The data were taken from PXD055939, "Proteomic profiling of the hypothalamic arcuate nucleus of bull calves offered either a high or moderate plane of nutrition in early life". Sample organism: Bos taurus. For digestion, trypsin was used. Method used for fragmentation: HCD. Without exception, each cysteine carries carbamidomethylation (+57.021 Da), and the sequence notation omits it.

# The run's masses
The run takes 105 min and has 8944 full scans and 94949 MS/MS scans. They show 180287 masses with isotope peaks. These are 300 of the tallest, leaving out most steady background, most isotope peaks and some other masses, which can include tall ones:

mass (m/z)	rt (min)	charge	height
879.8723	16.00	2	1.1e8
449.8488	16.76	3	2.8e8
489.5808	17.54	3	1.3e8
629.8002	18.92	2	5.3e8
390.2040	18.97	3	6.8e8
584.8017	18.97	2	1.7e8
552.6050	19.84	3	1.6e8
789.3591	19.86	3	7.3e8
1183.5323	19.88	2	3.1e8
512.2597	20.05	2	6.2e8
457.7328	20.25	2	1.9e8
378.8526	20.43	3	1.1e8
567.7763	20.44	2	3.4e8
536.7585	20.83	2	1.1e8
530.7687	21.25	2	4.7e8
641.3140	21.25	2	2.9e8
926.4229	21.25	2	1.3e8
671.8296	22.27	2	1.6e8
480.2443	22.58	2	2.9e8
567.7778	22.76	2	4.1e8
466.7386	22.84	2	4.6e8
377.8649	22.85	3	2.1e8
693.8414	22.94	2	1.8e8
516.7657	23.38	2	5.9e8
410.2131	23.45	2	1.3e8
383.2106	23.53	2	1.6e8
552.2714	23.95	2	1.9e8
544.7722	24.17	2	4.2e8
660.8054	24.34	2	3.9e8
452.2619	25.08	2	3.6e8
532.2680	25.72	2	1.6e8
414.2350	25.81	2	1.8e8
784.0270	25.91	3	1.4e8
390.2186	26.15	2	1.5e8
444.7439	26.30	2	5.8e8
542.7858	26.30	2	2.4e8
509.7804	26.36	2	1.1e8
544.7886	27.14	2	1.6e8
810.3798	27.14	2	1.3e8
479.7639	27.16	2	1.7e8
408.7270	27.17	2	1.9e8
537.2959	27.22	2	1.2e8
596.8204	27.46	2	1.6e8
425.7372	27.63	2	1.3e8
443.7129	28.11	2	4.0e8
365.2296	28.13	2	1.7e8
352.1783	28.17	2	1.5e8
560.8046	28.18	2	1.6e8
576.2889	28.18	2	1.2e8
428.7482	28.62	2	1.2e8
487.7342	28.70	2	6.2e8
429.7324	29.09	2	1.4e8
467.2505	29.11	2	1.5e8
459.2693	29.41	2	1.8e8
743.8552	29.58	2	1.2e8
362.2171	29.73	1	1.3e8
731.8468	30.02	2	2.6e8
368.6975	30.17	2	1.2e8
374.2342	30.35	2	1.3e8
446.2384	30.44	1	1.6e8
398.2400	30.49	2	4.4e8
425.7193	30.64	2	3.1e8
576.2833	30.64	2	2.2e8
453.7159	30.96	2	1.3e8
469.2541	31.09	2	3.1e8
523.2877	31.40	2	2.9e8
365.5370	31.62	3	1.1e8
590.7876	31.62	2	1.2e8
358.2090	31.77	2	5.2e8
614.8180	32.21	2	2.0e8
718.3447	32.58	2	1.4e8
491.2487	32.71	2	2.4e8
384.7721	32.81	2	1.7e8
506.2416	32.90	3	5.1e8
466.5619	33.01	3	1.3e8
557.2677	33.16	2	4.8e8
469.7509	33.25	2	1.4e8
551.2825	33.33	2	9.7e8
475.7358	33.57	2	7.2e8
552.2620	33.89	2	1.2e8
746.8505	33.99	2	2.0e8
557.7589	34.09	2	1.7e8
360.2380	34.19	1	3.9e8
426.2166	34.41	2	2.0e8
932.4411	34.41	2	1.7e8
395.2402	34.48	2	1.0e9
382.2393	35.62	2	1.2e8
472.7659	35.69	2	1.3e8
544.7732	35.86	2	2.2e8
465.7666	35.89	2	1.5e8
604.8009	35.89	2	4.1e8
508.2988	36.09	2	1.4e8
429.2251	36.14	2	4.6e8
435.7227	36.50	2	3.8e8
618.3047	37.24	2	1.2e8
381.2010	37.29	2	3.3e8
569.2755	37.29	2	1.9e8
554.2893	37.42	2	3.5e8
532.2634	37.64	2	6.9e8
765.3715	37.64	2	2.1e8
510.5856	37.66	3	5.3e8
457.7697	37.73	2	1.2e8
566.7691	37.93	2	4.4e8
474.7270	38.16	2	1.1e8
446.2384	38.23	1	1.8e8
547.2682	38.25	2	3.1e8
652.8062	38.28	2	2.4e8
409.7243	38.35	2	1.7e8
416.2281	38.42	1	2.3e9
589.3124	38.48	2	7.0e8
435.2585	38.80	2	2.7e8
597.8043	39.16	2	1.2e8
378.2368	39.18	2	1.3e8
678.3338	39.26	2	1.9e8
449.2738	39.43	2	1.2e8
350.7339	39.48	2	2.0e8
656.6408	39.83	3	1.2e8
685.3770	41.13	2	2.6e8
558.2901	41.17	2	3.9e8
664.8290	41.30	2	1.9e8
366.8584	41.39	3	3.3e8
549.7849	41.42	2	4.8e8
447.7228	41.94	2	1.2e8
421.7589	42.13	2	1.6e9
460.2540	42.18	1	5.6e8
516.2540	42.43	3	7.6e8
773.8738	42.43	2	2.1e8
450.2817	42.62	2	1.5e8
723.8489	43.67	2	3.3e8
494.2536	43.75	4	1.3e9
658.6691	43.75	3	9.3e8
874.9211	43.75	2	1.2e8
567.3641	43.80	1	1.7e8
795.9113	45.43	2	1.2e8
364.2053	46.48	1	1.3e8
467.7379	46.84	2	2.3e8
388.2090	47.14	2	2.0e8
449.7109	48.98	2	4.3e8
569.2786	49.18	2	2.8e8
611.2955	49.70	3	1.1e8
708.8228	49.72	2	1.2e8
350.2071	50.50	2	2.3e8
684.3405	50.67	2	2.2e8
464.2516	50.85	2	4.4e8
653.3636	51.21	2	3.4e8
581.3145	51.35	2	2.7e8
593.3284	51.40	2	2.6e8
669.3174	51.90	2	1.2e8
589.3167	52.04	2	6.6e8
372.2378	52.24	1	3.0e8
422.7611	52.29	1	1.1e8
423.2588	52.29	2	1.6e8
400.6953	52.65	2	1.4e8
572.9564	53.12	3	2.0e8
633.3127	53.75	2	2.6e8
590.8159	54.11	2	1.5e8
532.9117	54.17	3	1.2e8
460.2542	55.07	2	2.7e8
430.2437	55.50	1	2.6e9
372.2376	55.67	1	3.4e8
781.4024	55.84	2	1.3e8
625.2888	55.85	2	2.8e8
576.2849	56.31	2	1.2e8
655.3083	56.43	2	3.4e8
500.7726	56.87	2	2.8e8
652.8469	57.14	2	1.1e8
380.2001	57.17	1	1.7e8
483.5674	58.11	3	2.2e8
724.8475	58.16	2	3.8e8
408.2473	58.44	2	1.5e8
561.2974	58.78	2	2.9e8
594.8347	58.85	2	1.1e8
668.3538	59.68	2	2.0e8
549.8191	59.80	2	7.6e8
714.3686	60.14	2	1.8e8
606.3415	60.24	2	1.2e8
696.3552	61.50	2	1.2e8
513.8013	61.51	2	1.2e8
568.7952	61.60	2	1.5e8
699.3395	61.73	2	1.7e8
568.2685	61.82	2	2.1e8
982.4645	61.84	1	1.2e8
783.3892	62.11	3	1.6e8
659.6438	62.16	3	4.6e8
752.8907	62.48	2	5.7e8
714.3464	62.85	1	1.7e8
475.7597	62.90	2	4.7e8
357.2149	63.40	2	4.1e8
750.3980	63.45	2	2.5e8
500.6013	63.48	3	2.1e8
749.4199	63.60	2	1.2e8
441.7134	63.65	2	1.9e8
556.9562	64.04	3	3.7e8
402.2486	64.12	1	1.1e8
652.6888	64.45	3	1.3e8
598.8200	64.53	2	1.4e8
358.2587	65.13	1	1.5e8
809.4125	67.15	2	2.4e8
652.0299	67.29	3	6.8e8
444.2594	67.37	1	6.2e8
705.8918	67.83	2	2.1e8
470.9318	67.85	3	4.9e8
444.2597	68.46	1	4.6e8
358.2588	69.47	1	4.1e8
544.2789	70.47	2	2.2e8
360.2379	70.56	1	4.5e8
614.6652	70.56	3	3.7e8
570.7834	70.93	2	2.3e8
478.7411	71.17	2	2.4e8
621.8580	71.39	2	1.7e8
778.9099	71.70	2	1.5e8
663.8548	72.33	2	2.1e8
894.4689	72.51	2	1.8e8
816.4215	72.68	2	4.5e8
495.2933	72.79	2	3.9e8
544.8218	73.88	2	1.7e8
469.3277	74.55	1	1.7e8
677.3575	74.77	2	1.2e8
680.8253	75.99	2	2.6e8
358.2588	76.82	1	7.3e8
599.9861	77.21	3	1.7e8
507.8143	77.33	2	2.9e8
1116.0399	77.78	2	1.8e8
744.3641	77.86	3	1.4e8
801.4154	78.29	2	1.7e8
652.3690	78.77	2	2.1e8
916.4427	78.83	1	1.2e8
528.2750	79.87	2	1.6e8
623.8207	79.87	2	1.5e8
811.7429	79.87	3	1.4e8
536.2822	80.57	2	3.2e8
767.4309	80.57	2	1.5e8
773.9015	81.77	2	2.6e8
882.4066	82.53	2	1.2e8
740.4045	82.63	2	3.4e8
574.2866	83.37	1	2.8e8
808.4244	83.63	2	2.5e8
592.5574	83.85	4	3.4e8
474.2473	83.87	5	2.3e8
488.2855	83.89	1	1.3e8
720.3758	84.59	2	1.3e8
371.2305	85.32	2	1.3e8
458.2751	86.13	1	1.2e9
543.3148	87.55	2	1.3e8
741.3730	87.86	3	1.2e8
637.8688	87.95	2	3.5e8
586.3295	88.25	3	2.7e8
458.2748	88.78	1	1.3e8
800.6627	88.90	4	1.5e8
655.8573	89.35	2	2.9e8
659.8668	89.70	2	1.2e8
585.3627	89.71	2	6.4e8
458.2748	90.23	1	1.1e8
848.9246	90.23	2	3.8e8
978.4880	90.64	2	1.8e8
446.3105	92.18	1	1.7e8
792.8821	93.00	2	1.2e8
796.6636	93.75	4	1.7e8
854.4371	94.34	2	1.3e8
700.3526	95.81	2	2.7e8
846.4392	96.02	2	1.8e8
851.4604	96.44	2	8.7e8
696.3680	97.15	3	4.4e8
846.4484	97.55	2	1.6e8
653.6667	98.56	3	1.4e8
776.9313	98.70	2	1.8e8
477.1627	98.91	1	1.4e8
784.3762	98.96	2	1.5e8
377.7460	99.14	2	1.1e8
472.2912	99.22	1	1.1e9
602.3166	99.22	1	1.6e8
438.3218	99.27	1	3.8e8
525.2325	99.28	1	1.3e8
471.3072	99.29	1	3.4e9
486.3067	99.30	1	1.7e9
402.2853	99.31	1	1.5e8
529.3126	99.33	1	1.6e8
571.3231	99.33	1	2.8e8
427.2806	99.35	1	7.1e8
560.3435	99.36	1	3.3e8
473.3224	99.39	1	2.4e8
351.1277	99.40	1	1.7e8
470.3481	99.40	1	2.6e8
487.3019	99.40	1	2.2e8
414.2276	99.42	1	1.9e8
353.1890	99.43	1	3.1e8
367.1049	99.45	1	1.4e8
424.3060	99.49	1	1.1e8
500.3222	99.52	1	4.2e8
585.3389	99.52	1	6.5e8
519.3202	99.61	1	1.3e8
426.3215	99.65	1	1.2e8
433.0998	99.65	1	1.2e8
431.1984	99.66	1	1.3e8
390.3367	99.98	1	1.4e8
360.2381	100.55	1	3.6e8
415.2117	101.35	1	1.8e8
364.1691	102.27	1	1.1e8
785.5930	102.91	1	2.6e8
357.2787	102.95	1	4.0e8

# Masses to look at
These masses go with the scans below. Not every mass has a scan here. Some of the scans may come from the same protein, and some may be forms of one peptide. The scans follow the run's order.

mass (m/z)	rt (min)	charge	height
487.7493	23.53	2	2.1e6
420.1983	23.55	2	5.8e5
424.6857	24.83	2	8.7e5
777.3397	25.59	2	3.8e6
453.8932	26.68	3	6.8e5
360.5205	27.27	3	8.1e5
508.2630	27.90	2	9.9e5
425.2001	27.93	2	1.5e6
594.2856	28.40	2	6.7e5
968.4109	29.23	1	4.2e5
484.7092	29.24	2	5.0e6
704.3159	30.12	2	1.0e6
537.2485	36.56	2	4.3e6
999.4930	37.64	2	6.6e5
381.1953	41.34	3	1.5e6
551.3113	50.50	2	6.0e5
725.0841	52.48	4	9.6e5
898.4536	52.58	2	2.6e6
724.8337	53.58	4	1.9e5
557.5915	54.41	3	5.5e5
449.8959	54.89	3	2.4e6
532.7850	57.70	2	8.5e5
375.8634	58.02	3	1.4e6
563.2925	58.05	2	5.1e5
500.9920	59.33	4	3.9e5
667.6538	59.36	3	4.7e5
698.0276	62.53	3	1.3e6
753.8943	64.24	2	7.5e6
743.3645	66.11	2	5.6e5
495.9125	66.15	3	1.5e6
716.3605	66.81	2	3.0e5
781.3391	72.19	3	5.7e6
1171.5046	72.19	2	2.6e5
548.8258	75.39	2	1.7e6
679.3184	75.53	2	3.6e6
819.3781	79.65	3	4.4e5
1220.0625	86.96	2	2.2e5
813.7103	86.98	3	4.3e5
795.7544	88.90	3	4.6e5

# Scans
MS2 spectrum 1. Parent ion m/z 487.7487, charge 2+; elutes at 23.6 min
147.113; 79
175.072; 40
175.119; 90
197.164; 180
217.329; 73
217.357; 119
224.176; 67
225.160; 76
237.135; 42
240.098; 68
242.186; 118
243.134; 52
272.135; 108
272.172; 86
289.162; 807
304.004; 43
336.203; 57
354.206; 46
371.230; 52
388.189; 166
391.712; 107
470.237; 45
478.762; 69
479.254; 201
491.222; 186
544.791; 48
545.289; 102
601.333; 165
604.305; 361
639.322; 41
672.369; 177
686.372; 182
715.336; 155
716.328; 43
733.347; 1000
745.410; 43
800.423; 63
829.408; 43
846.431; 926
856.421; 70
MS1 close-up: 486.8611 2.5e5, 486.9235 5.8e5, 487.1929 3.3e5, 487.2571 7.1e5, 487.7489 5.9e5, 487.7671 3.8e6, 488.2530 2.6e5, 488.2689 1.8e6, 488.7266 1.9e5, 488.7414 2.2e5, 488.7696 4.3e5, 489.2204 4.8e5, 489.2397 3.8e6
Proposed peptide: SSQADTLPR
Assignment confidence: 0.90
Protein: Hepatic and glial cell adhesion molecule (HEPACAM, A0A452DJ24)
Fragment ions: 175.072 -> b2, 175.119 -> y1, 272.172 -> y2, 391.712 -> y7-H2O 2+, 601.333 -> y5, 672.369 -> y6, 800.423 -> y7
Looks chimeric with: KLELSDNR, 2+, precursor 487.77. Ions: 242.186 -> b2, 289.162 -> y2, 371.230 -> b3, 491.222 -> y4, 604.305 -> y5, 686.372 -> b6, 733.347 -> y6, 846.431 -> y7

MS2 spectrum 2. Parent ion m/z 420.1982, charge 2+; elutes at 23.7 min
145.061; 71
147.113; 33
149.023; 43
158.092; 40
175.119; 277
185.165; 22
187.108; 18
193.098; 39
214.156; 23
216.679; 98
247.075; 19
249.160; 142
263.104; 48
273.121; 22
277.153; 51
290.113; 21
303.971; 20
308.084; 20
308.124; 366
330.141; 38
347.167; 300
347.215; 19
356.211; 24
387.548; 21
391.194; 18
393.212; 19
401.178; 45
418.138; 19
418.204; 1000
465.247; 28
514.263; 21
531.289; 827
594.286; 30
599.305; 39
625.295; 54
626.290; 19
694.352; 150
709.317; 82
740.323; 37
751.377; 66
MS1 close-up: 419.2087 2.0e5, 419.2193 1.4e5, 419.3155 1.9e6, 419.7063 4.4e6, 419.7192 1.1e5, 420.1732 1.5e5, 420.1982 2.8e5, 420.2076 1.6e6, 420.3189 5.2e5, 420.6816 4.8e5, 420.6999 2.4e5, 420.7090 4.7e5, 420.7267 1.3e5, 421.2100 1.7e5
Proposed peptide: VDSFTDR
Assignment confidence: 0.90
Protein: Protein phosphatase 1E (PPM1E, F1N580)
Fragment ions: 158.092 -> y1-NH3, 175.119 -> y1, 187.108 -> a2, 273.121 -> y2-NH3, 391.194 -> y3, 625.295 -> y5, 740.323 -> y6

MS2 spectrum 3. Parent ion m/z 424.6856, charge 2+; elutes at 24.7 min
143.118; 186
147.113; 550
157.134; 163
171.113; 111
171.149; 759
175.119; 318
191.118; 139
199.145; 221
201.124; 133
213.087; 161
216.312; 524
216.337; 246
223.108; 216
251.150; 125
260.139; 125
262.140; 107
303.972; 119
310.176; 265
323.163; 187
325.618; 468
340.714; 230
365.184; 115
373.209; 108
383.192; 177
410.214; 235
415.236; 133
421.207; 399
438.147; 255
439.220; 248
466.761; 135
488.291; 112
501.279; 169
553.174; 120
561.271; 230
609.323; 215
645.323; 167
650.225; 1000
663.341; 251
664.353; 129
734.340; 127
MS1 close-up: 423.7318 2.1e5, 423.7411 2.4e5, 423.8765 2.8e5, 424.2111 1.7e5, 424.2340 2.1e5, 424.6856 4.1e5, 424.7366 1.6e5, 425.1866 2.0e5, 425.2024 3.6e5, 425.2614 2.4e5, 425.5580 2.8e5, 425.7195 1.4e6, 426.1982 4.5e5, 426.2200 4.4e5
Proposed peptide: not identified

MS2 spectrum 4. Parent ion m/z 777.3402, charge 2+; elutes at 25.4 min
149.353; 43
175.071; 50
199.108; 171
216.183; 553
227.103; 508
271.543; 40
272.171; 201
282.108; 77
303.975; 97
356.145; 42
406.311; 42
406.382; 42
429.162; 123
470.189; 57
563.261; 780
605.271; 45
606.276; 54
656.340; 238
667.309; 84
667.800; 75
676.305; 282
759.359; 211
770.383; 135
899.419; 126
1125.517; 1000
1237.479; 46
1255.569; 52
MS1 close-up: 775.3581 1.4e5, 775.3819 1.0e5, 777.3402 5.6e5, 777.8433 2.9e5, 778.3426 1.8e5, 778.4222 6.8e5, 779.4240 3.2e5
Proposed peptide: DSPEPEENPASEPR
Assignment confidence: 0.90
Protein: Hepatic and glial cell adhesion molecule (HEPACAM, A0A452DJ24)
Fragment ions: 175.071 -> a2, 199.108 -> internal PE-CO, 227.103 -> internal PE, 272.171 -> y2, 282.108 -> b3-H2O, 356.145 -> internal EPE, 429.162 -> b4, 470.189 -> internal PEEN, 563.261 -> y10 2+, 656.340 -> y6, 667.309 -> y12-H2O 2+, 667.800 -> y12-NH3 2+, 676.305 -> y12 2+, 770.383 -> y7, 899.419 -> y8, 1125.517 -> y10

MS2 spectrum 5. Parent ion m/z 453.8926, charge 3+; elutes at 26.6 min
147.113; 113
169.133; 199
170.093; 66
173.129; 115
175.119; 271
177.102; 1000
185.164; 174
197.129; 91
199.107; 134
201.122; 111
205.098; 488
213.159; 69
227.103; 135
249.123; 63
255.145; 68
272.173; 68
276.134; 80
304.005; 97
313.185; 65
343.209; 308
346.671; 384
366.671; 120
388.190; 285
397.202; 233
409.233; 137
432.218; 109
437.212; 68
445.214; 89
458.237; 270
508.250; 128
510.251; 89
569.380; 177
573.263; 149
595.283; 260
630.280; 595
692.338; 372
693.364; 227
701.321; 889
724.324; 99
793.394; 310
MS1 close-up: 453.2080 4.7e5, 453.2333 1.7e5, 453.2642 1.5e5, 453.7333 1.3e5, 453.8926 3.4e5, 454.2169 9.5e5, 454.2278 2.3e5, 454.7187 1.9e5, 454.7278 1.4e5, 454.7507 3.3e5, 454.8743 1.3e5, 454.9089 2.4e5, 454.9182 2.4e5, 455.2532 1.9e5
Proposed peptide: SGPVPEPGTEPHR
Assignment confidence: 0.90
Protein: Bassoon presynaptic cytomatrix protein (BSN, E1BMN9)
Fragment ions: 175.119 -> y1, 388.190 -> y7-H2O 2+, 397.202 -> y7 2+, 409.233 -> y3, 510.251 -> y9 2+, 793.394 -> y7
Looks chimeric with: GGTPSAFDR, 2+, precursor 454.22. Ions: 437.212 -> y3, 508.250 -> y4, 595.283 -> y5, 692.338 -> y6

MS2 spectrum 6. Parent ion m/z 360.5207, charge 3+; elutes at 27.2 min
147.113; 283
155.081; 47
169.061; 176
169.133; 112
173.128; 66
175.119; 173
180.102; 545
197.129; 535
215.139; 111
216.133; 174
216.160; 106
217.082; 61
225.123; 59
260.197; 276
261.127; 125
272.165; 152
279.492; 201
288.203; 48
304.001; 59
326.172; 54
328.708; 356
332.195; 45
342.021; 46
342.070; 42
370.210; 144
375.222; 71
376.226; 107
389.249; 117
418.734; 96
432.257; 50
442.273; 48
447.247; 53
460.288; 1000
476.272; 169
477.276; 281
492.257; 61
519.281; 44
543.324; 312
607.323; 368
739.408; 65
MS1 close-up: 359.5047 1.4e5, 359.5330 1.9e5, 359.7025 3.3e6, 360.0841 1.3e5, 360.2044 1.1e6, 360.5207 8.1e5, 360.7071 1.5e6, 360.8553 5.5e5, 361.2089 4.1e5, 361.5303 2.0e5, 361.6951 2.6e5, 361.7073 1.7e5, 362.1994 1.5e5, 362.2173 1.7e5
Proposed peptide: EGGPN[Deamidated]NHLLK
Assignment confidence: 0.55
Also possible: EGGPNN[Deamidated]HLLK (0.40)
The doubt is over which residue is modified.
Protein: Carboxypeptidase E (CPE, P04836)
Fragment ions for the first candidate: 147.113 -> y1, 169.061 -> b2-H2O, 260.197 -> y2, 279.492 -> y7 3+, 370.210 -> y6 2+, 418.734 -> y7 2+, 447.247 -> y8 2+, 739.408 -> y6

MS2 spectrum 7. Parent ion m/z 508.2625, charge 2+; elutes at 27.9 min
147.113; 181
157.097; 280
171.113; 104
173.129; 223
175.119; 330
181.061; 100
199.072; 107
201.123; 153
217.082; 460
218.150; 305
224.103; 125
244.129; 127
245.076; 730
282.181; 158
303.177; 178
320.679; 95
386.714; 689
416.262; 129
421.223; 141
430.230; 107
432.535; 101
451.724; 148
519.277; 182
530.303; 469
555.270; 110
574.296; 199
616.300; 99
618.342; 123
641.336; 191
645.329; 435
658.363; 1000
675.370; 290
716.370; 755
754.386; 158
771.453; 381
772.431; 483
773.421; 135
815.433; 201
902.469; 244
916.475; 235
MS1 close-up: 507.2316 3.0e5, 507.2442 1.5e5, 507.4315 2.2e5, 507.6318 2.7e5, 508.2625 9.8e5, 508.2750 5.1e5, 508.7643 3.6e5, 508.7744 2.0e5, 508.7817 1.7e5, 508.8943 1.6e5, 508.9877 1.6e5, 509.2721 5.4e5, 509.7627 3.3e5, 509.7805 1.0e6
Proposed peptide: DEIQNIQR
Assignment confidence: 0.99
Protein: Myosin-10 (MYH10, A0AAA9SL38)
Fragment ions: 175.119 -> y1, 217.082 -> a2, 245.076 -> b2, 303.177 -> y2, 416.262 -> y3, 530.303 -> y4, 641.336 -> y5-NH3, 658.363 -> y5, 771.453 -> y6
Looks chimeric with: LSVAAQEAAR, 2+, precursor 508.28. Ions: 201.123 -> b2, 574.296 -> y5, 645.329 -> y6, 716.370 -> y7, 815.433 -> y8, 902.469 -> y9

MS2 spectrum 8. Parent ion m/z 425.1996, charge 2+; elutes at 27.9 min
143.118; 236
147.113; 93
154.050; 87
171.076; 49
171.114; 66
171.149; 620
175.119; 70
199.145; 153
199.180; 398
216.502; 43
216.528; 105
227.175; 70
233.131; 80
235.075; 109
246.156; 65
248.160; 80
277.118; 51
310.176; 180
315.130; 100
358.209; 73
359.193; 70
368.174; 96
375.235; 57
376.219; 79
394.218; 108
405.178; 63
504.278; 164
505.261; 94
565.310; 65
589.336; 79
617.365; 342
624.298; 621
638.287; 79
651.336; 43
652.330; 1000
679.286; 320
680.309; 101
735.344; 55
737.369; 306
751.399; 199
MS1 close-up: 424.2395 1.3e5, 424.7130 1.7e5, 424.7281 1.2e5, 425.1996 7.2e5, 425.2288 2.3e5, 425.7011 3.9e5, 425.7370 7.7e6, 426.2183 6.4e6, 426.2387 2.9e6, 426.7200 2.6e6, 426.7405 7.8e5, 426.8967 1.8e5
Proposed peptide: AVGCWEK
Assignment confidence: 0.85
Protein: Hepatic and glial cell adhesion molecule (HEPACAM, A0A452DJ24)
Fragment ions: 143.118 -> a2, 147.113 -> y1, 171.114 -> b2, 679.286 -> y5
Looks chimeric with: VVFEQTK, 2+, precursor 425.74. Ions: 199.145 -> b2, 248.160 -> y2, 376.219 -> y3, 505.261 -> y4, 652.330 -> y5, 751.399 -> y6

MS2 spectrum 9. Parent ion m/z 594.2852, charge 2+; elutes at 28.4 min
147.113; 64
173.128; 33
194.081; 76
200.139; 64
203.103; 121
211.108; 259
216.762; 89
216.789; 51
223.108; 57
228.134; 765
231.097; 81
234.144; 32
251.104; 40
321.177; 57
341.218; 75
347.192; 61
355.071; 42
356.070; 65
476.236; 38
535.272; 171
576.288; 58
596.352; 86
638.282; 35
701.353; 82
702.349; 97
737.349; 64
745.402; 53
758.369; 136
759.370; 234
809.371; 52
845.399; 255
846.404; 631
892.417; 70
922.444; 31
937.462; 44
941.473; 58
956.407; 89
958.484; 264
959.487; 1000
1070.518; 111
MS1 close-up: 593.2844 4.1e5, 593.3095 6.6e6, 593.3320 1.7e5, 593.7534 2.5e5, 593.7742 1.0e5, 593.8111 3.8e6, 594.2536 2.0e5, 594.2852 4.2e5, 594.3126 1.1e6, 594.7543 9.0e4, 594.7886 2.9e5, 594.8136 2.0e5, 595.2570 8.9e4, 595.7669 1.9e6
Proposed peptide: YSSIVM[Oxidation]QDTK
Assignment confidence: 0.90
Protein: Armadillo like helical domain containing 3 (ARMH3, F1MSE5)
Fragment ions: 147.113 -> y1, 223.108 -> a2, 251.104 -> b2, 638.282 -> y5, 737.349 -> y6, 937.462 -> y8

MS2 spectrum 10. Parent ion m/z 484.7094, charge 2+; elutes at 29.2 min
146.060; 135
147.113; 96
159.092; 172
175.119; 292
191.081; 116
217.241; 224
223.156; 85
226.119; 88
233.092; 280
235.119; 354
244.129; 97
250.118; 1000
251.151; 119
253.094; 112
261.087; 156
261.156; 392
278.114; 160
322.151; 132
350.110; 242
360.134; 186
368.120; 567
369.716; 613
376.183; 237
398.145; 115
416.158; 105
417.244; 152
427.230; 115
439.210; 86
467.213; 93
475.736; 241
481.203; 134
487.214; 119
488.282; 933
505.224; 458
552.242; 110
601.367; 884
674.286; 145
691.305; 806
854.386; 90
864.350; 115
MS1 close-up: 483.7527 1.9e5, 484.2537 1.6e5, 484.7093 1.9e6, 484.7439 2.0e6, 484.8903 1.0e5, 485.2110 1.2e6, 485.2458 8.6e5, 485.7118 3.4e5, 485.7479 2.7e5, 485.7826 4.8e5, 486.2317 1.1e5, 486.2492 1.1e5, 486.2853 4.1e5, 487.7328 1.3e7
Proposed peptide: NYWEDNK
Assignment confidence: 0.99
Protein: Carboxypeptidase E (CPE, P04836)
Fragment ions: 147.113 -> y1, 159.092 -> immonium W, 244.129 -> y2-NH3, 250.118 -> a2, 261.087 -> b2-NH3, 261.156 -> y2, 278.114 -> b2, 376.183 -> y3, 487.214 -> y4-H2O, 505.224 -> y4, 691.305 -> y5

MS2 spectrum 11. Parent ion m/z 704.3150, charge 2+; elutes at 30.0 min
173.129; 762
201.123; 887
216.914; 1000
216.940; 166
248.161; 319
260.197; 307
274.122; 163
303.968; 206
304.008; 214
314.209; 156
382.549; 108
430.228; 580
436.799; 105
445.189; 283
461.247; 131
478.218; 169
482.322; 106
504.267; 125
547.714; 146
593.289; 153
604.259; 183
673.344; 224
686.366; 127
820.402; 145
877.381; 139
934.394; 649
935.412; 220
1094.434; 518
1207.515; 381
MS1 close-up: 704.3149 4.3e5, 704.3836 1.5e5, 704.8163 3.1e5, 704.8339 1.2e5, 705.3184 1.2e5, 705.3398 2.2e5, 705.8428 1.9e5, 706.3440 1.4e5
Proposed peptide: TVLCGTCGQ[Deamidated]PADK
Assignment confidence: 0.85
Protein: Prelamin-A/C (LMNA, A0AAA9SIS5)
Fragment ions: 173.129 -> a2, 201.123 -> b2, 274.122 -> internal LC, 314.209 -> b3, 430.228 -> y4, 547.714 -> y10 2+, 604.259 -> y11 2+, 877.381 -> y8, 934.394 -> y9, 1094.434 -> y10, 1207.515 -> y11

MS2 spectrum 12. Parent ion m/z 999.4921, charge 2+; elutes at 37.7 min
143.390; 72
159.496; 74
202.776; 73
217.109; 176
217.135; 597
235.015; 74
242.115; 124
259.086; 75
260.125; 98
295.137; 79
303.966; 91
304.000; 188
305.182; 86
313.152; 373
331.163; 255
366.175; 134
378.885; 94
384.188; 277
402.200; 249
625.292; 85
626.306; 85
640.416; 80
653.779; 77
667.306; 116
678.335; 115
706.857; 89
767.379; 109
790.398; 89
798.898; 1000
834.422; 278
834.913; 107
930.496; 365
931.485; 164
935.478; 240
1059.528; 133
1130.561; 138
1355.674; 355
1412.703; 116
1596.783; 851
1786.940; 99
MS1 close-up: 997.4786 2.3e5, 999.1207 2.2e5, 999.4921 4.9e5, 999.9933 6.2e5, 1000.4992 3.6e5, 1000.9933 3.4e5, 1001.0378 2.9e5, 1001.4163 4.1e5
Proposed peptide: SATAAPSGPGAAEPTQEGLTGK
Assignment confidence: 0.90
Protein: Bassoon presynaptic cytomatrix protein (BSN, E1BMN9)
Fragment ions: 242.115 -> b3-H2O, 260.125 -> b3, 305.182 -> y3, 313.152 -> b4-H2O, 331.163 -> b4, 384.188 -> b5-H2O, 402.200 -> b5, 625.292 -> b8-H2O, 678.335 -> y14 2+, 706.857 -> y15 2+, 790.398 -> y17-NH3 2+, 798.898 -> y17 2+, 834.422 -> y18 2+, 930.496 -> y9, 1059.528 -> y10, 1130.561 -> y11, 1355.674 -> y14, 1412.703 -> y15, 1596.783 -> y17

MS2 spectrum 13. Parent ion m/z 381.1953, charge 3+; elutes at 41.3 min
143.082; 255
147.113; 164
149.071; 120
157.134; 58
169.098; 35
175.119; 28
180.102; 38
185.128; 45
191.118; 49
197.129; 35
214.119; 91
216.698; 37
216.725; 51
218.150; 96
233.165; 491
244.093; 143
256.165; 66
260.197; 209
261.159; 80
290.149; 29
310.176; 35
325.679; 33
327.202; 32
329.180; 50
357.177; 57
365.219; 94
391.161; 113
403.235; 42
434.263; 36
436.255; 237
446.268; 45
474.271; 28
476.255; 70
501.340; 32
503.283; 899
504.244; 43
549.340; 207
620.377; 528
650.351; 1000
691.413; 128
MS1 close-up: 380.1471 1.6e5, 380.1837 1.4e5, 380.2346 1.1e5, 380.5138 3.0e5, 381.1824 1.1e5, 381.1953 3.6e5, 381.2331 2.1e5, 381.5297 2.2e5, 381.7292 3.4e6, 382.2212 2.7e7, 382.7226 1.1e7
Proposed peptide: YM[Oxidation]HLFSTVK
Assignment confidence: 0.55
Protein: Ciliary neurotrophic factor receptor subunit alpha (CNTFR, F1MLR4), if the peptide is right
Fragment ions: 147.113 -> y1, 434.263 -> y4

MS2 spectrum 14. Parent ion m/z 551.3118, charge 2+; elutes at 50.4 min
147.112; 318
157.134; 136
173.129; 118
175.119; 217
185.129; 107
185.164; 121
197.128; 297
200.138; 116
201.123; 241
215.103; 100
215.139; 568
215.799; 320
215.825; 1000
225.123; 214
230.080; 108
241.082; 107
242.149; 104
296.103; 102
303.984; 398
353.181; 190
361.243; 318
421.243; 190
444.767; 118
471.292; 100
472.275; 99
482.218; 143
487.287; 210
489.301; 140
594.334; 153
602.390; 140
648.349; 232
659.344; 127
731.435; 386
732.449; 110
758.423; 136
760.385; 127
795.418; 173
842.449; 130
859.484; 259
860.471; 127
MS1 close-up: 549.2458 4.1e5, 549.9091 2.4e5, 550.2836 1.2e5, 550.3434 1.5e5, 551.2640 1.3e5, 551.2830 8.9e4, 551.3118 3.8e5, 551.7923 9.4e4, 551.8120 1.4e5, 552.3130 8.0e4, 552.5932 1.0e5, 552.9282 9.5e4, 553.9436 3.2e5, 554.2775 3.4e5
Proposed peptide: ELQELQTLK
Assignment confidence: 0.99
Protein: Bassoon presynaptic cytomatrix protein (BSN, E1BMN9)
Fragment ions: 147.112 -> y1, 215.139 -> a2, 225.123 -> b2-H2O, 353.181 -> b3-H2O, 361.243 -> y3, 421.243 -> y7-H2O 2+, 471.292 -> y4-H2O, 472.275 -> y4-NH3, 482.218 -> b4-H2O, 489.301 -> y4, 602.390 -> y5, 731.435 -> y6, 859.484 -> y7

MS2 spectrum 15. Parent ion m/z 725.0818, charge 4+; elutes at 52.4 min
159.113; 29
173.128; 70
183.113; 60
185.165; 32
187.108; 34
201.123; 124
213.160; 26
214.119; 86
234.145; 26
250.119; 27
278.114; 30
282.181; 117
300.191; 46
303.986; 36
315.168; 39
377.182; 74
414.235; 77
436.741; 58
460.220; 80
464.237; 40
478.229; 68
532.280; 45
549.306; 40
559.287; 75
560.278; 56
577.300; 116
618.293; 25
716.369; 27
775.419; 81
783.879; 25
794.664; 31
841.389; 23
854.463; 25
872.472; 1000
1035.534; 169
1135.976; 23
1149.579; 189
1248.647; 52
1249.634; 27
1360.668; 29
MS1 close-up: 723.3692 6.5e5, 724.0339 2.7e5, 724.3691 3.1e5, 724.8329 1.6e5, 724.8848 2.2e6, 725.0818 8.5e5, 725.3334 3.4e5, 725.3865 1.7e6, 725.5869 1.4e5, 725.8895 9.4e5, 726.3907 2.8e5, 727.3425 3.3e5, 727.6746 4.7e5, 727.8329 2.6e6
Proposed peptide: SVIVVEDDNDEDGDDLLHHHHVSGSR with an M+1 precursor
Assignment confidence: 0.30
Also possible: SVIVVEDDN[Deamidated]DEDGDDLLHHHHVSGSR (0.25)
Deamidation and a 13C precursor both add about 1 Da.
Protein: a variant or close relative of Prelamin-A/C (LMNA, A0AAA9SIS5), if the peptide is right
Fragment ions for the first candidate: 159.113 -> a2, 187.108 -> b2, 282.181 -> b3-H2O, 300.191 -> b3, 783.879 -> y14 2+, 841.389 -> y15 2+, 1149.579 -> y10-NH3

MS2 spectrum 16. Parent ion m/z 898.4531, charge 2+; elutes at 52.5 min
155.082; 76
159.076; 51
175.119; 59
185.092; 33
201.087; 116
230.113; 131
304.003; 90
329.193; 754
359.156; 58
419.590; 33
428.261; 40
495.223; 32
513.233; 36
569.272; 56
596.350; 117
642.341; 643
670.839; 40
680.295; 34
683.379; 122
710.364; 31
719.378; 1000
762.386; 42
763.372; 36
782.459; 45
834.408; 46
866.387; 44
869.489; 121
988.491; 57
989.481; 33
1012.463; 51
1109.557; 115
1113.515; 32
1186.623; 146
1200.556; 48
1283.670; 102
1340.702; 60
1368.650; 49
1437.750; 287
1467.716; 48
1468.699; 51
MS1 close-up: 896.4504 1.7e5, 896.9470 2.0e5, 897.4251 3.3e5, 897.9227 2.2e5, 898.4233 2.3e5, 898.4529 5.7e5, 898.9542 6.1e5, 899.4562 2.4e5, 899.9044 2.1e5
Proposed peptide: SAAEPGPPGYSVSPAVPGR
Assignment confidence: 0.99
Protein: Hepatic and glial cell adhesion molecule (HEPACAM, A0A452DJ24)
Fragment ions: 155.082 -> internal PG, 159.076 -> b2, 175.119 -> y1, 185.092 -> internal SP, 201.087 -> internal AE, 230.113 -> b3, 329.193 -> y3, 359.156 -> b4, 428.261 -> y4, 495.223 -> b6-H2O, 513.233 -> b6, 569.272 -> internal PGPPGY, 596.350 -> y6, 642.341 -> y13 2+, 683.379 -> y7, 710.364 -> y15-H2O 2+, 719.378 -> y15 2+, 782.459 -> y8, 869.489 -> y9, 1113.515 -> b12, 1186.623 -> y12, 1200.556 -> b13, 1283.670 -> y13, 1340.702 -> y14, 1368.650 -> b15, 1437.750 -> y15, 1467.716 -> b16

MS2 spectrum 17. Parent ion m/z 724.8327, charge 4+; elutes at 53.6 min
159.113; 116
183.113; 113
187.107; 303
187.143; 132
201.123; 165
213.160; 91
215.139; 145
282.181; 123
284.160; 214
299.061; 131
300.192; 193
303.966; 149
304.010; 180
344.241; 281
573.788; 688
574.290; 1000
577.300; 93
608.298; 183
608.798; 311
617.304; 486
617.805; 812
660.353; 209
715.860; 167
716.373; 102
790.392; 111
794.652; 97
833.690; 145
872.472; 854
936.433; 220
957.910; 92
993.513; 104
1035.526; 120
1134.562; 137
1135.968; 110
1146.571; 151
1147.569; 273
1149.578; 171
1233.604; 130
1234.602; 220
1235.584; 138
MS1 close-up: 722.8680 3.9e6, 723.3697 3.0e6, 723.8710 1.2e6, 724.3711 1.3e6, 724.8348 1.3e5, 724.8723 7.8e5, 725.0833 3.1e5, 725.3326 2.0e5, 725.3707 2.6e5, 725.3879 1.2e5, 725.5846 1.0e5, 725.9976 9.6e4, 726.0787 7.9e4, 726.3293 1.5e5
Proposed peptide: SVIVVEDDNDEDGDDLLHHHHVSGSR
Assignment confidence: 0.60
Protein: a variant or close relative of Prelamin-A/C (LMNA, A0AAA9SIS5), if the peptide is right
Fragment ions: 159.113 -> a2, 187.107 -> b2, 282.181 -> b3-H2O, 300.192 -> b3, 1149.578 -> y10-NH3
Looks chimeric with: ITSPLM[Oxidation]EPSSIEK, 2+, precursor 724.37. Ions: 215.139 -> b2, 660.353 -> y6, 936.433 -> y8, 1146.571 -> y10, 1233.604 -> y11

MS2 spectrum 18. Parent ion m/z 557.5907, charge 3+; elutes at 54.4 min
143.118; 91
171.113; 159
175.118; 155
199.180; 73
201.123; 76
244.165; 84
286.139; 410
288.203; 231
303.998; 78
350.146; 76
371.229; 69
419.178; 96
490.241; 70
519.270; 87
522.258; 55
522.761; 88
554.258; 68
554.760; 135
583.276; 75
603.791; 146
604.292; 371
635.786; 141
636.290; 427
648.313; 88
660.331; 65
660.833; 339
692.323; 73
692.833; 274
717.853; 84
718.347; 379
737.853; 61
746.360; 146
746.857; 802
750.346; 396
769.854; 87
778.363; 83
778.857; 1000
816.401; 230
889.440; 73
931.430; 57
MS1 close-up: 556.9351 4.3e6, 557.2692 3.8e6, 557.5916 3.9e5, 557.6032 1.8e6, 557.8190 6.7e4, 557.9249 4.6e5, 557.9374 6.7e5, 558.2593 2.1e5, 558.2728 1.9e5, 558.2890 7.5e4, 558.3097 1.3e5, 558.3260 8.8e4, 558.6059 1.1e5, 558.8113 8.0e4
Proposed peptide: QETFPHDPAEALCR
Assignment confidence: 0.90
Protein: Protein phosphatase 1E (PPM1E, F1N580)
Fragment ions: 175.118 -> y1, 419.178 -> b7-H2O 2+, 519.270 -> y4, 583.276 -> y10 2+, 648.313 -> y5, 816.401 -> y7, 931.430 -> y8

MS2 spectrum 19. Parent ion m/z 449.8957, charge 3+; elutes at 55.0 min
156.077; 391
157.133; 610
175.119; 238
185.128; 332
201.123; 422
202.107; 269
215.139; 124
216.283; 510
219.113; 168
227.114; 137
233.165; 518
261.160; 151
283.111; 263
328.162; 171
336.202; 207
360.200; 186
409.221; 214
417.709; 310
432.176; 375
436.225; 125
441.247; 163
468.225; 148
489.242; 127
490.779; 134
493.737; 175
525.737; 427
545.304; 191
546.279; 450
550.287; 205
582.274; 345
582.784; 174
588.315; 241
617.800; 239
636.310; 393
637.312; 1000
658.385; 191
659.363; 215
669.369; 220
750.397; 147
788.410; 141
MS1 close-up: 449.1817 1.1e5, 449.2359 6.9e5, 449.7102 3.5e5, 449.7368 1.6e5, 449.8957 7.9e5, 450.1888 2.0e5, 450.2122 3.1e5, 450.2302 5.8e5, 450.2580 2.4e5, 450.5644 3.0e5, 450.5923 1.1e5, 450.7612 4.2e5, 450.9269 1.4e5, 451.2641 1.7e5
Proposed peptide: LALDM[Oxidation]EIHAYR
Assignment confidence: 0.99
Protein: Prelamin-A/C (LMNA, A0AAA9SIS5)
Fragment ions: 157.133 -> a2, 175.119 -> y1, 185.128 -> b2, 409.221 -> y3, 436.225 -> y7-CH4SO 2+, 468.225 -> y7 2+, 493.737 -> y8-CH4SO 2+, 525.737 -> y8 2+, 546.279 -> y4, 582.274 -> y9 2+, 617.800 -> y10 2+, 659.363 -> y5, 788.410 -> y6

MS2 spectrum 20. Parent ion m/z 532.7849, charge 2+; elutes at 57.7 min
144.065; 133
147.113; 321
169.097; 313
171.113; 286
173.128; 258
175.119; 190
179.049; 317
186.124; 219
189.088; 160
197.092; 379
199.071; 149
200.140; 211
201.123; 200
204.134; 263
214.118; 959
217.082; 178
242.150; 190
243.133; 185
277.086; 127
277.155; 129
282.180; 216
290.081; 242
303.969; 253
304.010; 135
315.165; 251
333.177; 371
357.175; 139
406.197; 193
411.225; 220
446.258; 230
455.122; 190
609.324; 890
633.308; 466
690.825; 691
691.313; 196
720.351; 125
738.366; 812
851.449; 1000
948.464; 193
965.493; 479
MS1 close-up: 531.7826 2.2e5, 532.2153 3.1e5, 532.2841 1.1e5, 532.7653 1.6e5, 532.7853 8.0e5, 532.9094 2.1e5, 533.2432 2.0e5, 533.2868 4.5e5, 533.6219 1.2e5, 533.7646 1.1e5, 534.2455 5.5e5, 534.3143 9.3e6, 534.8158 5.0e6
Proposed peptide: VNLEYLEGK
Assignment confidence: 0.99
Protein: Armadillo like helical domain containing 3 (ARMH3, F1MSE5)
Fragment ions: 147.113 -> y1, 186.124 -> a2, 197.092 -> b2-NH3, 204.134 -> y2, 214.118 -> b2, 243.133 -> internal LE, 277.155 -> internal YL, 315.165 -> y3-H2O, 333.177 -> y3, 357.175 -> internal NLE, 406.197 -> internal LEY, 446.258 -> y4, 609.324 -> y5, 720.351 -> y6-H2O, 738.366 -> y6, 851.449 -> y7, 948.464 -> y8-NH3, 965.493 -> y8

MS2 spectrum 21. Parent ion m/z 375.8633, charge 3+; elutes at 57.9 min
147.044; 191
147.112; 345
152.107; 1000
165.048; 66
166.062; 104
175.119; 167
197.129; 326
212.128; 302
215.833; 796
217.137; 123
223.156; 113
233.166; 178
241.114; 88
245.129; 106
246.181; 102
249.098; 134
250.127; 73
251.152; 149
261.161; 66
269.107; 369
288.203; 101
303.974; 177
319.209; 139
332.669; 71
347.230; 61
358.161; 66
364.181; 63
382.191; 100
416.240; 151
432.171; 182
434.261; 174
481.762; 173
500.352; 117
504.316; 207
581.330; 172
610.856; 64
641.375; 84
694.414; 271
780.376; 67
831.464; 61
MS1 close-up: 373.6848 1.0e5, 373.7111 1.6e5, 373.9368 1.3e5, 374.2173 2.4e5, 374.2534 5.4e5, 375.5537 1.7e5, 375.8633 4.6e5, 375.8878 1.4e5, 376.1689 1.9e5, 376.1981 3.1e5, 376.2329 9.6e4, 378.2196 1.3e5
Proposed peptide: YMHLFSTVK
Assignment confidence: 0.99
Protein: Ciliary neurotrophic factor receptor subunit alpha (CNTFR, F1MLR4)
Fragment ions: 147.112 -> y1, 246.181 -> y2, 347.230 -> y3, 382.191 -> internal MHL, 416.240 -> y7 2+, 432.171 -> b3, 434.261 -> y4, 481.762 -> y8 2+, 581.330 -> y5, 694.414 -> y6

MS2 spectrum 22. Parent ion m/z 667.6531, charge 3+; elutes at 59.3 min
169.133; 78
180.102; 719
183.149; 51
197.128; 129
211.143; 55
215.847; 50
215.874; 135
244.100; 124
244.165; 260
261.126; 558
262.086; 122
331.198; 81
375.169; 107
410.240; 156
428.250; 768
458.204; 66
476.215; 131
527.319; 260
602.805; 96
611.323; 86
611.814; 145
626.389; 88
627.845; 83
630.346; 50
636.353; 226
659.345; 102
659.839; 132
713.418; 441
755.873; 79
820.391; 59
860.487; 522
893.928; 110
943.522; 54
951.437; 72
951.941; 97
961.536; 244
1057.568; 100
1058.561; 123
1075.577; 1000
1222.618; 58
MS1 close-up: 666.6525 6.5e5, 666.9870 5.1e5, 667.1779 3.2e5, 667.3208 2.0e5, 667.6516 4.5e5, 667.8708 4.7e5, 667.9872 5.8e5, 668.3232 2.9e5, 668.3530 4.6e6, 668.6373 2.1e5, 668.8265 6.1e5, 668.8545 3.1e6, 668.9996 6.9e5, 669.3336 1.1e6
Proposed peptide: VDFELESFSERKEEEK
Assignment confidence: 0.90
Protein: Carboxypeptidase E (CPE, P04836)
Fragment ions: 755.873 -> y12 2+, 820.391 -> y13 2+, 893.928 -> y14 2+, 951.437 -> y15 2+, 951.941 -> y15 2+ iso1
Looks chimeric with: IM[Oxidation]NTFSVVPSPK, 2+, precursor 668.35. Ions: 244.165 -> y2, 261.126 -> b2, 331.198 -> y3, 375.169 -> b3, 428.250 -> y4, 476.215 -> b4, 527.319 -> y5, 626.389 -> y6, 713.418 -> y7, 860.487 -> y8, 961.536 -> y9, 1075.577 -> y10, 1222.618 -> y11

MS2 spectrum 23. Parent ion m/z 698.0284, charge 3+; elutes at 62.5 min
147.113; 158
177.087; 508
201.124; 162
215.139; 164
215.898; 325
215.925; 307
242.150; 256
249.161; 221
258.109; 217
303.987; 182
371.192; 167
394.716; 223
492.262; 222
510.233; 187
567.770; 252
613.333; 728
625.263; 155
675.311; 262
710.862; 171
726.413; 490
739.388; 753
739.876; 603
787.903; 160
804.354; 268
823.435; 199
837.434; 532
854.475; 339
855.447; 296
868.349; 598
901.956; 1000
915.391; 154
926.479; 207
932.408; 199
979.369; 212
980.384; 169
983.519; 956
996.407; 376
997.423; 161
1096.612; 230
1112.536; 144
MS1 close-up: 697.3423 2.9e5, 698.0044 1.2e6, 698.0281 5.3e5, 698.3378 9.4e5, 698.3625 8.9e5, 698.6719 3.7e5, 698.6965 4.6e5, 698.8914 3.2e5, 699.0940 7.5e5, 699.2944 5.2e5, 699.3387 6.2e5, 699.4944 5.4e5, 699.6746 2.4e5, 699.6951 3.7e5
Proposed peptide: TAGVHLIREQDEAGPVEISA
Assignment confidence: 0.90
Protein: Hepatic and glial cell adhesion molecule (HEPACAM, A0A452DJ24)
Fragment ions: 177.087 -> y2, 710.862 -> b13 2+, 787.903 -> b15 2+, 837.434 -> b16 2+, 901.956 -> b17 2+
Looks chimeric with: ERDVILQELQENDTSM[Oxidation]R, 3+, precursor 698.00. Ions: 510.233 -> y4, 613.333 -> b5, 625.263 -> y5, 726.413 -> b6, 854.475 -> b7, 868.349 -> y7, 983.519 -> b8, 996.407 -> y8

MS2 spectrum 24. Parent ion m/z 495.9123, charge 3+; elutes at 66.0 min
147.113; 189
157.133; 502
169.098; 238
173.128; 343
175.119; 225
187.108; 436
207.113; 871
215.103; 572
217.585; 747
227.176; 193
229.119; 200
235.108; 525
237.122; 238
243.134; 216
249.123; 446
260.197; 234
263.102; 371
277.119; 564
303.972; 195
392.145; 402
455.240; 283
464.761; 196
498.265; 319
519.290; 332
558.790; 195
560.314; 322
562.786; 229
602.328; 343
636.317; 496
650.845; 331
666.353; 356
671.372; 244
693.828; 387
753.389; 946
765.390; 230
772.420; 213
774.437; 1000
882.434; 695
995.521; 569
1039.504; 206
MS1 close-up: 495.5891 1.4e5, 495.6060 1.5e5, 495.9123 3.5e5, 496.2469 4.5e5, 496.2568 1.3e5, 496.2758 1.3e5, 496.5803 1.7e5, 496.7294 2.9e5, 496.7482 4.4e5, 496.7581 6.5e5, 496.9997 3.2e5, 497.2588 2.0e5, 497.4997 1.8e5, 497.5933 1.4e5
Relative to scan 22, this peptide measures about 515.22 Da lighter. Moved by the same mass, divided by the ion's charge: scan 22's y12 2+ to 498.265 (y8 2+ here), y13 2+ to 562.786 (y9 2+ here), y14 2+ to 636.317 (y10 2+ here), y15 2+ to 693.828 (y11 2+ here).
Proposed peptide: VDFELESFSERK
Assignment confidence: 0.99
Protein: Carboxypeptidase E (CPE, P04836)
Fragment ions: 147.113 -> y1, 187.108 -> a2, 215.103 -> b2, 392.145 -> internal DFE, 498.265 -> y8 2+, 519.290 -> y4, 562.786 -> y9 2+, 636.317 -> y10 2+, 666.353 -> y5, 693.828 -> y11 2+, 753.389 -> y6, 882.434 -> y7, 995.521 -> y8

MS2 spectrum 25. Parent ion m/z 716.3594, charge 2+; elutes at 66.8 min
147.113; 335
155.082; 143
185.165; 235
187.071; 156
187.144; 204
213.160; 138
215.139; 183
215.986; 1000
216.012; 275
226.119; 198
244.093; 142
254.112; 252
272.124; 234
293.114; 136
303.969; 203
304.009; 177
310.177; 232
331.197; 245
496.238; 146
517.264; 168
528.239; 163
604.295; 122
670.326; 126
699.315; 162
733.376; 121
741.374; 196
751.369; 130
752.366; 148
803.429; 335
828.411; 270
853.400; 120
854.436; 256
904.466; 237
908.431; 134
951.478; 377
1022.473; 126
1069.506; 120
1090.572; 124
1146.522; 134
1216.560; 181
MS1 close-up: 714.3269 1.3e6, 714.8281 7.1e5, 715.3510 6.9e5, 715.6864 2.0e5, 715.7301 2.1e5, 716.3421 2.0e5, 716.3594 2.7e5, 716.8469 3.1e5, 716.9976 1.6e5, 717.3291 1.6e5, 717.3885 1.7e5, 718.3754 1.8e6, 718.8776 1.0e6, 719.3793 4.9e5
Proposed peptide: [Acetyl]-ATGANATPLDFPSK
Assignment confidence: 0.70
Protein: Splicing factor 1 (SF1, A0AAF6DLG5), if the peptide is right
Fragment ions: 147.113 -> y1, 254.112 -> b3-H2O, 272.124 -> b3, 331.197 -> y3, 528.239 -> b6, 803.429 -> y7

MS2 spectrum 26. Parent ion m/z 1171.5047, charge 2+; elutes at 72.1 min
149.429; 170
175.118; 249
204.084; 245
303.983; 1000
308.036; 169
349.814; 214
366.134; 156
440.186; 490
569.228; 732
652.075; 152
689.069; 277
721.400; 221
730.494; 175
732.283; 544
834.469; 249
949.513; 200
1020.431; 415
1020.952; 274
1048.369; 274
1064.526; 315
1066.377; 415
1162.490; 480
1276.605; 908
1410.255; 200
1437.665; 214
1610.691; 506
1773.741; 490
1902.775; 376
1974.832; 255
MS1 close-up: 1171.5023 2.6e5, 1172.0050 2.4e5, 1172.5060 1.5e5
Proposed peptide: SGSAHEYSSCPDDDIFQSLAR
Assignment confidence: 0.99
Protein: Carboxypeptidase E (CPE, P04836)
Fragment ions: 175.118 -> y1, 440.186 -> b5, 569.228 -> b6, 721.400 -> y6, 732.283 -> b7, 834.469 -> y7, 949.513 -> y8, 1020.431 -> y17 2+, 1048.369 -> b10-H2O, 1064.526 -> y9, 1066.377 -> b10, 1162.490 -> precursor-H2O 2+, 1276.605 -> y11, 1610.691 -> y14, 1773.741 -> y15, 1902.775 -> y16

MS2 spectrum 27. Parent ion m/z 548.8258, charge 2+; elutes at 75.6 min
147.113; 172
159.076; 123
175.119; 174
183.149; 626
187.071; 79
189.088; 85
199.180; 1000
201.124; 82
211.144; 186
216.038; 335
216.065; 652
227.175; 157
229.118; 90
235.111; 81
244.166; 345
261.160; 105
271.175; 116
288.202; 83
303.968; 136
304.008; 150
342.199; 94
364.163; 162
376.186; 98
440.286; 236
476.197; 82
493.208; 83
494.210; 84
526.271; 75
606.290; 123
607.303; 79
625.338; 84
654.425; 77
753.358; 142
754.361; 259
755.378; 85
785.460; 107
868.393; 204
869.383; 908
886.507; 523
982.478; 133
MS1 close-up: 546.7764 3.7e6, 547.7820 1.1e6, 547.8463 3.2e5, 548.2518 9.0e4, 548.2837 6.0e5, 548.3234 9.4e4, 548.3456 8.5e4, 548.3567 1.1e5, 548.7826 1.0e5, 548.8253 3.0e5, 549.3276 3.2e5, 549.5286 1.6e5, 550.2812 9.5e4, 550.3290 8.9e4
Proposed peptide: unassigned

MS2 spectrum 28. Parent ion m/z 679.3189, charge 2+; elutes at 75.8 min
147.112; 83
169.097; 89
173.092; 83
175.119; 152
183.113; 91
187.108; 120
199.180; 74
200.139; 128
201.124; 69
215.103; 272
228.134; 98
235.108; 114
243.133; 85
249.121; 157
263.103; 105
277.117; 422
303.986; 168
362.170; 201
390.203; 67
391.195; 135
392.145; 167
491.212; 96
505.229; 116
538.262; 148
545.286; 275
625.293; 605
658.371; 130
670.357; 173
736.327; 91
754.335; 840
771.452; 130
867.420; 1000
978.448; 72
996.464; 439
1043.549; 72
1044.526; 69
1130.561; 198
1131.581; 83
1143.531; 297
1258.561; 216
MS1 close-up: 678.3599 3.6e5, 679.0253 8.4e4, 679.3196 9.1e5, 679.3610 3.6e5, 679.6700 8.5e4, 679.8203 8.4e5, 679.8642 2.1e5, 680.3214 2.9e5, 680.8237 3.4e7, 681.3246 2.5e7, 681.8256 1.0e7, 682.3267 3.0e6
Against scan 24, the neutral mass is about 128.09 Da lighter. Shared peaks include scan 24's b2. Shifted by that mass: scan 24's y4 to 391.195 (y3 here), y5 to 538.262 (y4 here), y6 to 625.293 (y5 here), y7 to 754.335 (y6 here), y8 to 867.420 (y7 here).
Proposed peptide: VDFELESFSER
Assignment confidence: 0.99
Protein: Carboxypeptidase E (CPE, P04836)
Fragment ions: 175.119 -> y1, 187.108 -> a2, 215.103 -> b2, 235.108 -> internal SF, 243.133 -> internal EL, 249.121 -> internal FE-CO, 263.103 -> internal DF, 277.117 -> internal FE, 362.170 -> b3, 390.203 -> internal FEL, 391.195 -> y3, 392.145 -> internal DFE, 491.212 -> b4, 505.229 -> internal DFEL, 538.262 -> y4, 625.293 -> y5, 736.327 -> y6-H2O, 754.335 -> y6, 867.420 -> y7, 978.448 -> y8-H2O, 996.464 -> y8, 1143.531 -> y9, 1258.561 -> y10

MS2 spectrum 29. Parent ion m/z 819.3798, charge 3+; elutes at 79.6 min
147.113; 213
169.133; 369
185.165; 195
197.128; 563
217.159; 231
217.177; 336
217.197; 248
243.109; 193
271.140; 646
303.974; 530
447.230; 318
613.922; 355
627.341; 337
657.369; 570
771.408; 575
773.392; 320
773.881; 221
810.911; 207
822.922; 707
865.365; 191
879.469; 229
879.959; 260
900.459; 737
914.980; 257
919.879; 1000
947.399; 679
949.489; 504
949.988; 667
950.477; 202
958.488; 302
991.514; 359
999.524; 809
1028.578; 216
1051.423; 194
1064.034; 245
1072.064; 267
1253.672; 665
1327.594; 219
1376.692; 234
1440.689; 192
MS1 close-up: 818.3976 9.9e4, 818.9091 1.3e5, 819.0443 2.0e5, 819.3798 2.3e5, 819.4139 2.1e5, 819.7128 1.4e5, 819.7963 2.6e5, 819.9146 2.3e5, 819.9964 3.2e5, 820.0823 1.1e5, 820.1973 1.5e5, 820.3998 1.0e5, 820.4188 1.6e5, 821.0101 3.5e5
Proposed peptide: VLM[Oxidation]EDDDLYSCVVENPISQGR with an M+1 precursor
Assignment confidence: 0.90
Protein: Hepatic and glial cell adhesion molecule (HEPACAM, A0A452DJ24)
Fragment ions: 185.165 -> a2, 447.230 -> y4, 657.369 -> y6, 771.408 -> y7, 900.459 -> y8, 947.399 -> b8, 999.524 -> y9

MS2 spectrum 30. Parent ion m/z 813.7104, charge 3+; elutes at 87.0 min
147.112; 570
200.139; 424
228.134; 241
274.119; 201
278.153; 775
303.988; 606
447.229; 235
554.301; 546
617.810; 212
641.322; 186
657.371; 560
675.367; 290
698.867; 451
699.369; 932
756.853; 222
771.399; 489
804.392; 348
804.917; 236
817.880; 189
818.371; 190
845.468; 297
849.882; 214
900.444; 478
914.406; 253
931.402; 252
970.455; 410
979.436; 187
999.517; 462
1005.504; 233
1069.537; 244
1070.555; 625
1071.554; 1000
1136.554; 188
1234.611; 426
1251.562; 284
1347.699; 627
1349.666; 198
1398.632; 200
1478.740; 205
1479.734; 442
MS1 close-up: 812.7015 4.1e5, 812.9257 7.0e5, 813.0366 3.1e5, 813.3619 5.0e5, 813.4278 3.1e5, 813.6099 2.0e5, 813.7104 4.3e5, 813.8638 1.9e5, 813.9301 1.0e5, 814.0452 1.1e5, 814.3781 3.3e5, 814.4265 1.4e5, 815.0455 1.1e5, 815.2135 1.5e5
Proposed peptide: VLMEDDDLYSCVVENPISQGR
Assignment confidence: 0.90
Protein: Hepatic and glial cell adhesion molecule (HEPACAM, A0A452DJ24)
Fragment ions: 447.229 -> y4, 657.371 -> y6, 771.399 -> y7, 900.444 -> y8, 931.402 -> b8, 999.517 -> y9

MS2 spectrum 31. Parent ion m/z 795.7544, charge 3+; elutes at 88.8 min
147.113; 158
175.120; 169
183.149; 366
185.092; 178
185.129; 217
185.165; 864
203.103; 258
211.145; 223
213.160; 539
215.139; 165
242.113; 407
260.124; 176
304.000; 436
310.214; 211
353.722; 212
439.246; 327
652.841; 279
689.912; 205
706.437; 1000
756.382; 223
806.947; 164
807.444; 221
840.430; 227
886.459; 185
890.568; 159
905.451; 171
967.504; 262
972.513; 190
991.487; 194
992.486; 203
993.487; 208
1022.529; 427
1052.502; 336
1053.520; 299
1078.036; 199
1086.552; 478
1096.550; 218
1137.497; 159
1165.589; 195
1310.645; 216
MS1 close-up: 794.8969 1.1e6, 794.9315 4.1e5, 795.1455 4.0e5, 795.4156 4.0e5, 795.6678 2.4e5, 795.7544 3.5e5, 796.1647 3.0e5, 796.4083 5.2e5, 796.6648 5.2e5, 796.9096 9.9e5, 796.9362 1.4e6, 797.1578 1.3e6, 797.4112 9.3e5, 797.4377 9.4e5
Proposed peptide: VLENSAPHLLDVEADSGLLYTK with an M+1 precursor
Assignment confidence: 0.60
Protein: Protocadherin 17 (PCDH17, A0A3Q1LYJ3), if the peptide is right
Fragment ions: 147.113 -> y1, 185.165 -> a2, 213.160 -> b2, 967.504 -> y9, 1078.036 -> y20-NH3 2+, 1086.552 -> y20 2+, 1096.550 -> y10, 1310.645 -> y12

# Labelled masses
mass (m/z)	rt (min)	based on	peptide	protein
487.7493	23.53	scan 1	SSQADTLPR	HEPACAM
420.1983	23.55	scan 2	VDSFTDR	PPM1E
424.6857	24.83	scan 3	unknown	-
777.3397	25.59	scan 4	DSPEPEENPASEPR	HEPACAM
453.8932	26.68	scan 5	SGPVPEPGTEPHR	BSN
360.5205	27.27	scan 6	EGGPN[Deamidated]NHLLK (site uncertain)	CPE
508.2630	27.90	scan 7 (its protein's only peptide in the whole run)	DEIQNIQR	MYH10 (rests on one peptide)
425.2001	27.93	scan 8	AVGCWEK	HEPACAM
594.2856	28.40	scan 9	YSSIVM[Oxidation]QDTK	ARMH3
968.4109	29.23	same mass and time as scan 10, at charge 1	NYWEDNK	CPE
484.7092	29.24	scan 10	NYWEDNK	CPE
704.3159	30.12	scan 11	TVLCGTCGQ[Deamidated]PADK	LMNA
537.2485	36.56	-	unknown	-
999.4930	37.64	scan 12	SATAAPSGPGAAEPTQEGLTGK	BSN
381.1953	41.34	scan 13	YM[Oxidation]HLFSTVK (uncertain)	CNTFR, if the peptide is right
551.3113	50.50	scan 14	ELQELQTLK	BSN
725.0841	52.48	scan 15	SVIVVEDDNDEDGDDLLHHHHVSGSR with an M+1 precursor (only a guess)	a variant or close relative of LMNA, if the peptide is right
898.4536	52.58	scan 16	SAAEPGPPGYSVSPAVPGR	HEPACAM
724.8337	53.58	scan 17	SVIVVEDDNDEDGDDLLHHHHVSGSR (uncertain)	a variant or close relative of LMNA, if the peptide is right
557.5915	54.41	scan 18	QETFPHDPAEALCR	PPM1E
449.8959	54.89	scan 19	LALDM[Oxidation]EIHAYR	LMNA
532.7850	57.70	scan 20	VNLEYLEGK	ARMH3
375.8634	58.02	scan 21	YMHLFSTVK	CNTFR
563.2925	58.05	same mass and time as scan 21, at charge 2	YMHLFSTVK	CNTFR
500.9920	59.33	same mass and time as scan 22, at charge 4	VDFELESFSERKEEEK	CPE
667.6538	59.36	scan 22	VDFELESFSERKEEEK	CPE
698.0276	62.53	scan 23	TAGVHLIREQDEAGPVEISA	HEPACAM
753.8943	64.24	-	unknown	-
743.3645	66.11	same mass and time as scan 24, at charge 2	VDFELESFSERK	CPE
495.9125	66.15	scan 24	VDFELESFSERK	CPE
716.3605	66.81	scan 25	[Acetyl]-ATGANATPLDFPSK (uncertain)	SF1, if the peptide is right
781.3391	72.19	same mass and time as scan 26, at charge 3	SGSAHEYSSCPDDDIFQSLAR	CPE
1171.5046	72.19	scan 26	SGSAHEYSSCPDDDIFQSLAR	CPE
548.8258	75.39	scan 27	unknown	-
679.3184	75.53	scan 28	VDFELESFSER	CPE
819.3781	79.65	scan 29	VLM[Oxidation]EDDDLYSCVVENPISQGR with an M+1 precursor	HEPACAM
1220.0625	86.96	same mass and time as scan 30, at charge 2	VLMEDDDLYSCVVENPISQGR	HEPACAM
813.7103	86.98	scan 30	VLMEDDDLYSCVVENPISQGR	HEPACAM
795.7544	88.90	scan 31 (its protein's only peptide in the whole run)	VLENSAPHLLDVEADSGLLYTK with an M+1 precursor (uncertain)	PCDH17, if the peptide is right (rests on one peptide)

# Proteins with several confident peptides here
- Scans 1, 4, 8, 16, 23, 29 and 30: 6 peptides of Hepatic and glial cell adhesion molecule (HEPACAM, A0A452DJ24). These scans cover residues 207-227, 310-316, 344-352, 371-403 and 451-470 of its 470 residues.
- Scans 2 and 18: 2 peptides of Protein phosphatase 1E (PPM1E, F1N580). These scans cover residues 294-307 and 545-551 of its 755 residues.
- Scans 5, 12 and 14: 3 peptides of Bassoon presynaptic cytomatrix protein (BSN, E1BMN9). These scans cover residues 320-341, 1821-1833 and 2401-2409 of its 3914 residues.
- Scans 6, 10, 22, 24, 26 and 28: 6 peptides of Carboxypeptidase E (CPE, P04836). These scans cover residues 203-212, 262-282, 355-361 and 444-459 of its 475 residues.
- Scans 9 and 20: 2 peptides of Armadillo like helical domain containing 3 (ARMH3, F1MSE5). These scans cover residues 128-136 and 448-457 of its 763 residues.
- Scans 11 and 19: 2 peptides of Prelamin-A/C (LMNA, A0AAA9SIS5). These scans cover residues 367-377 and 586-598 of its 716 residues. Scans 15 and 17 may belong here too.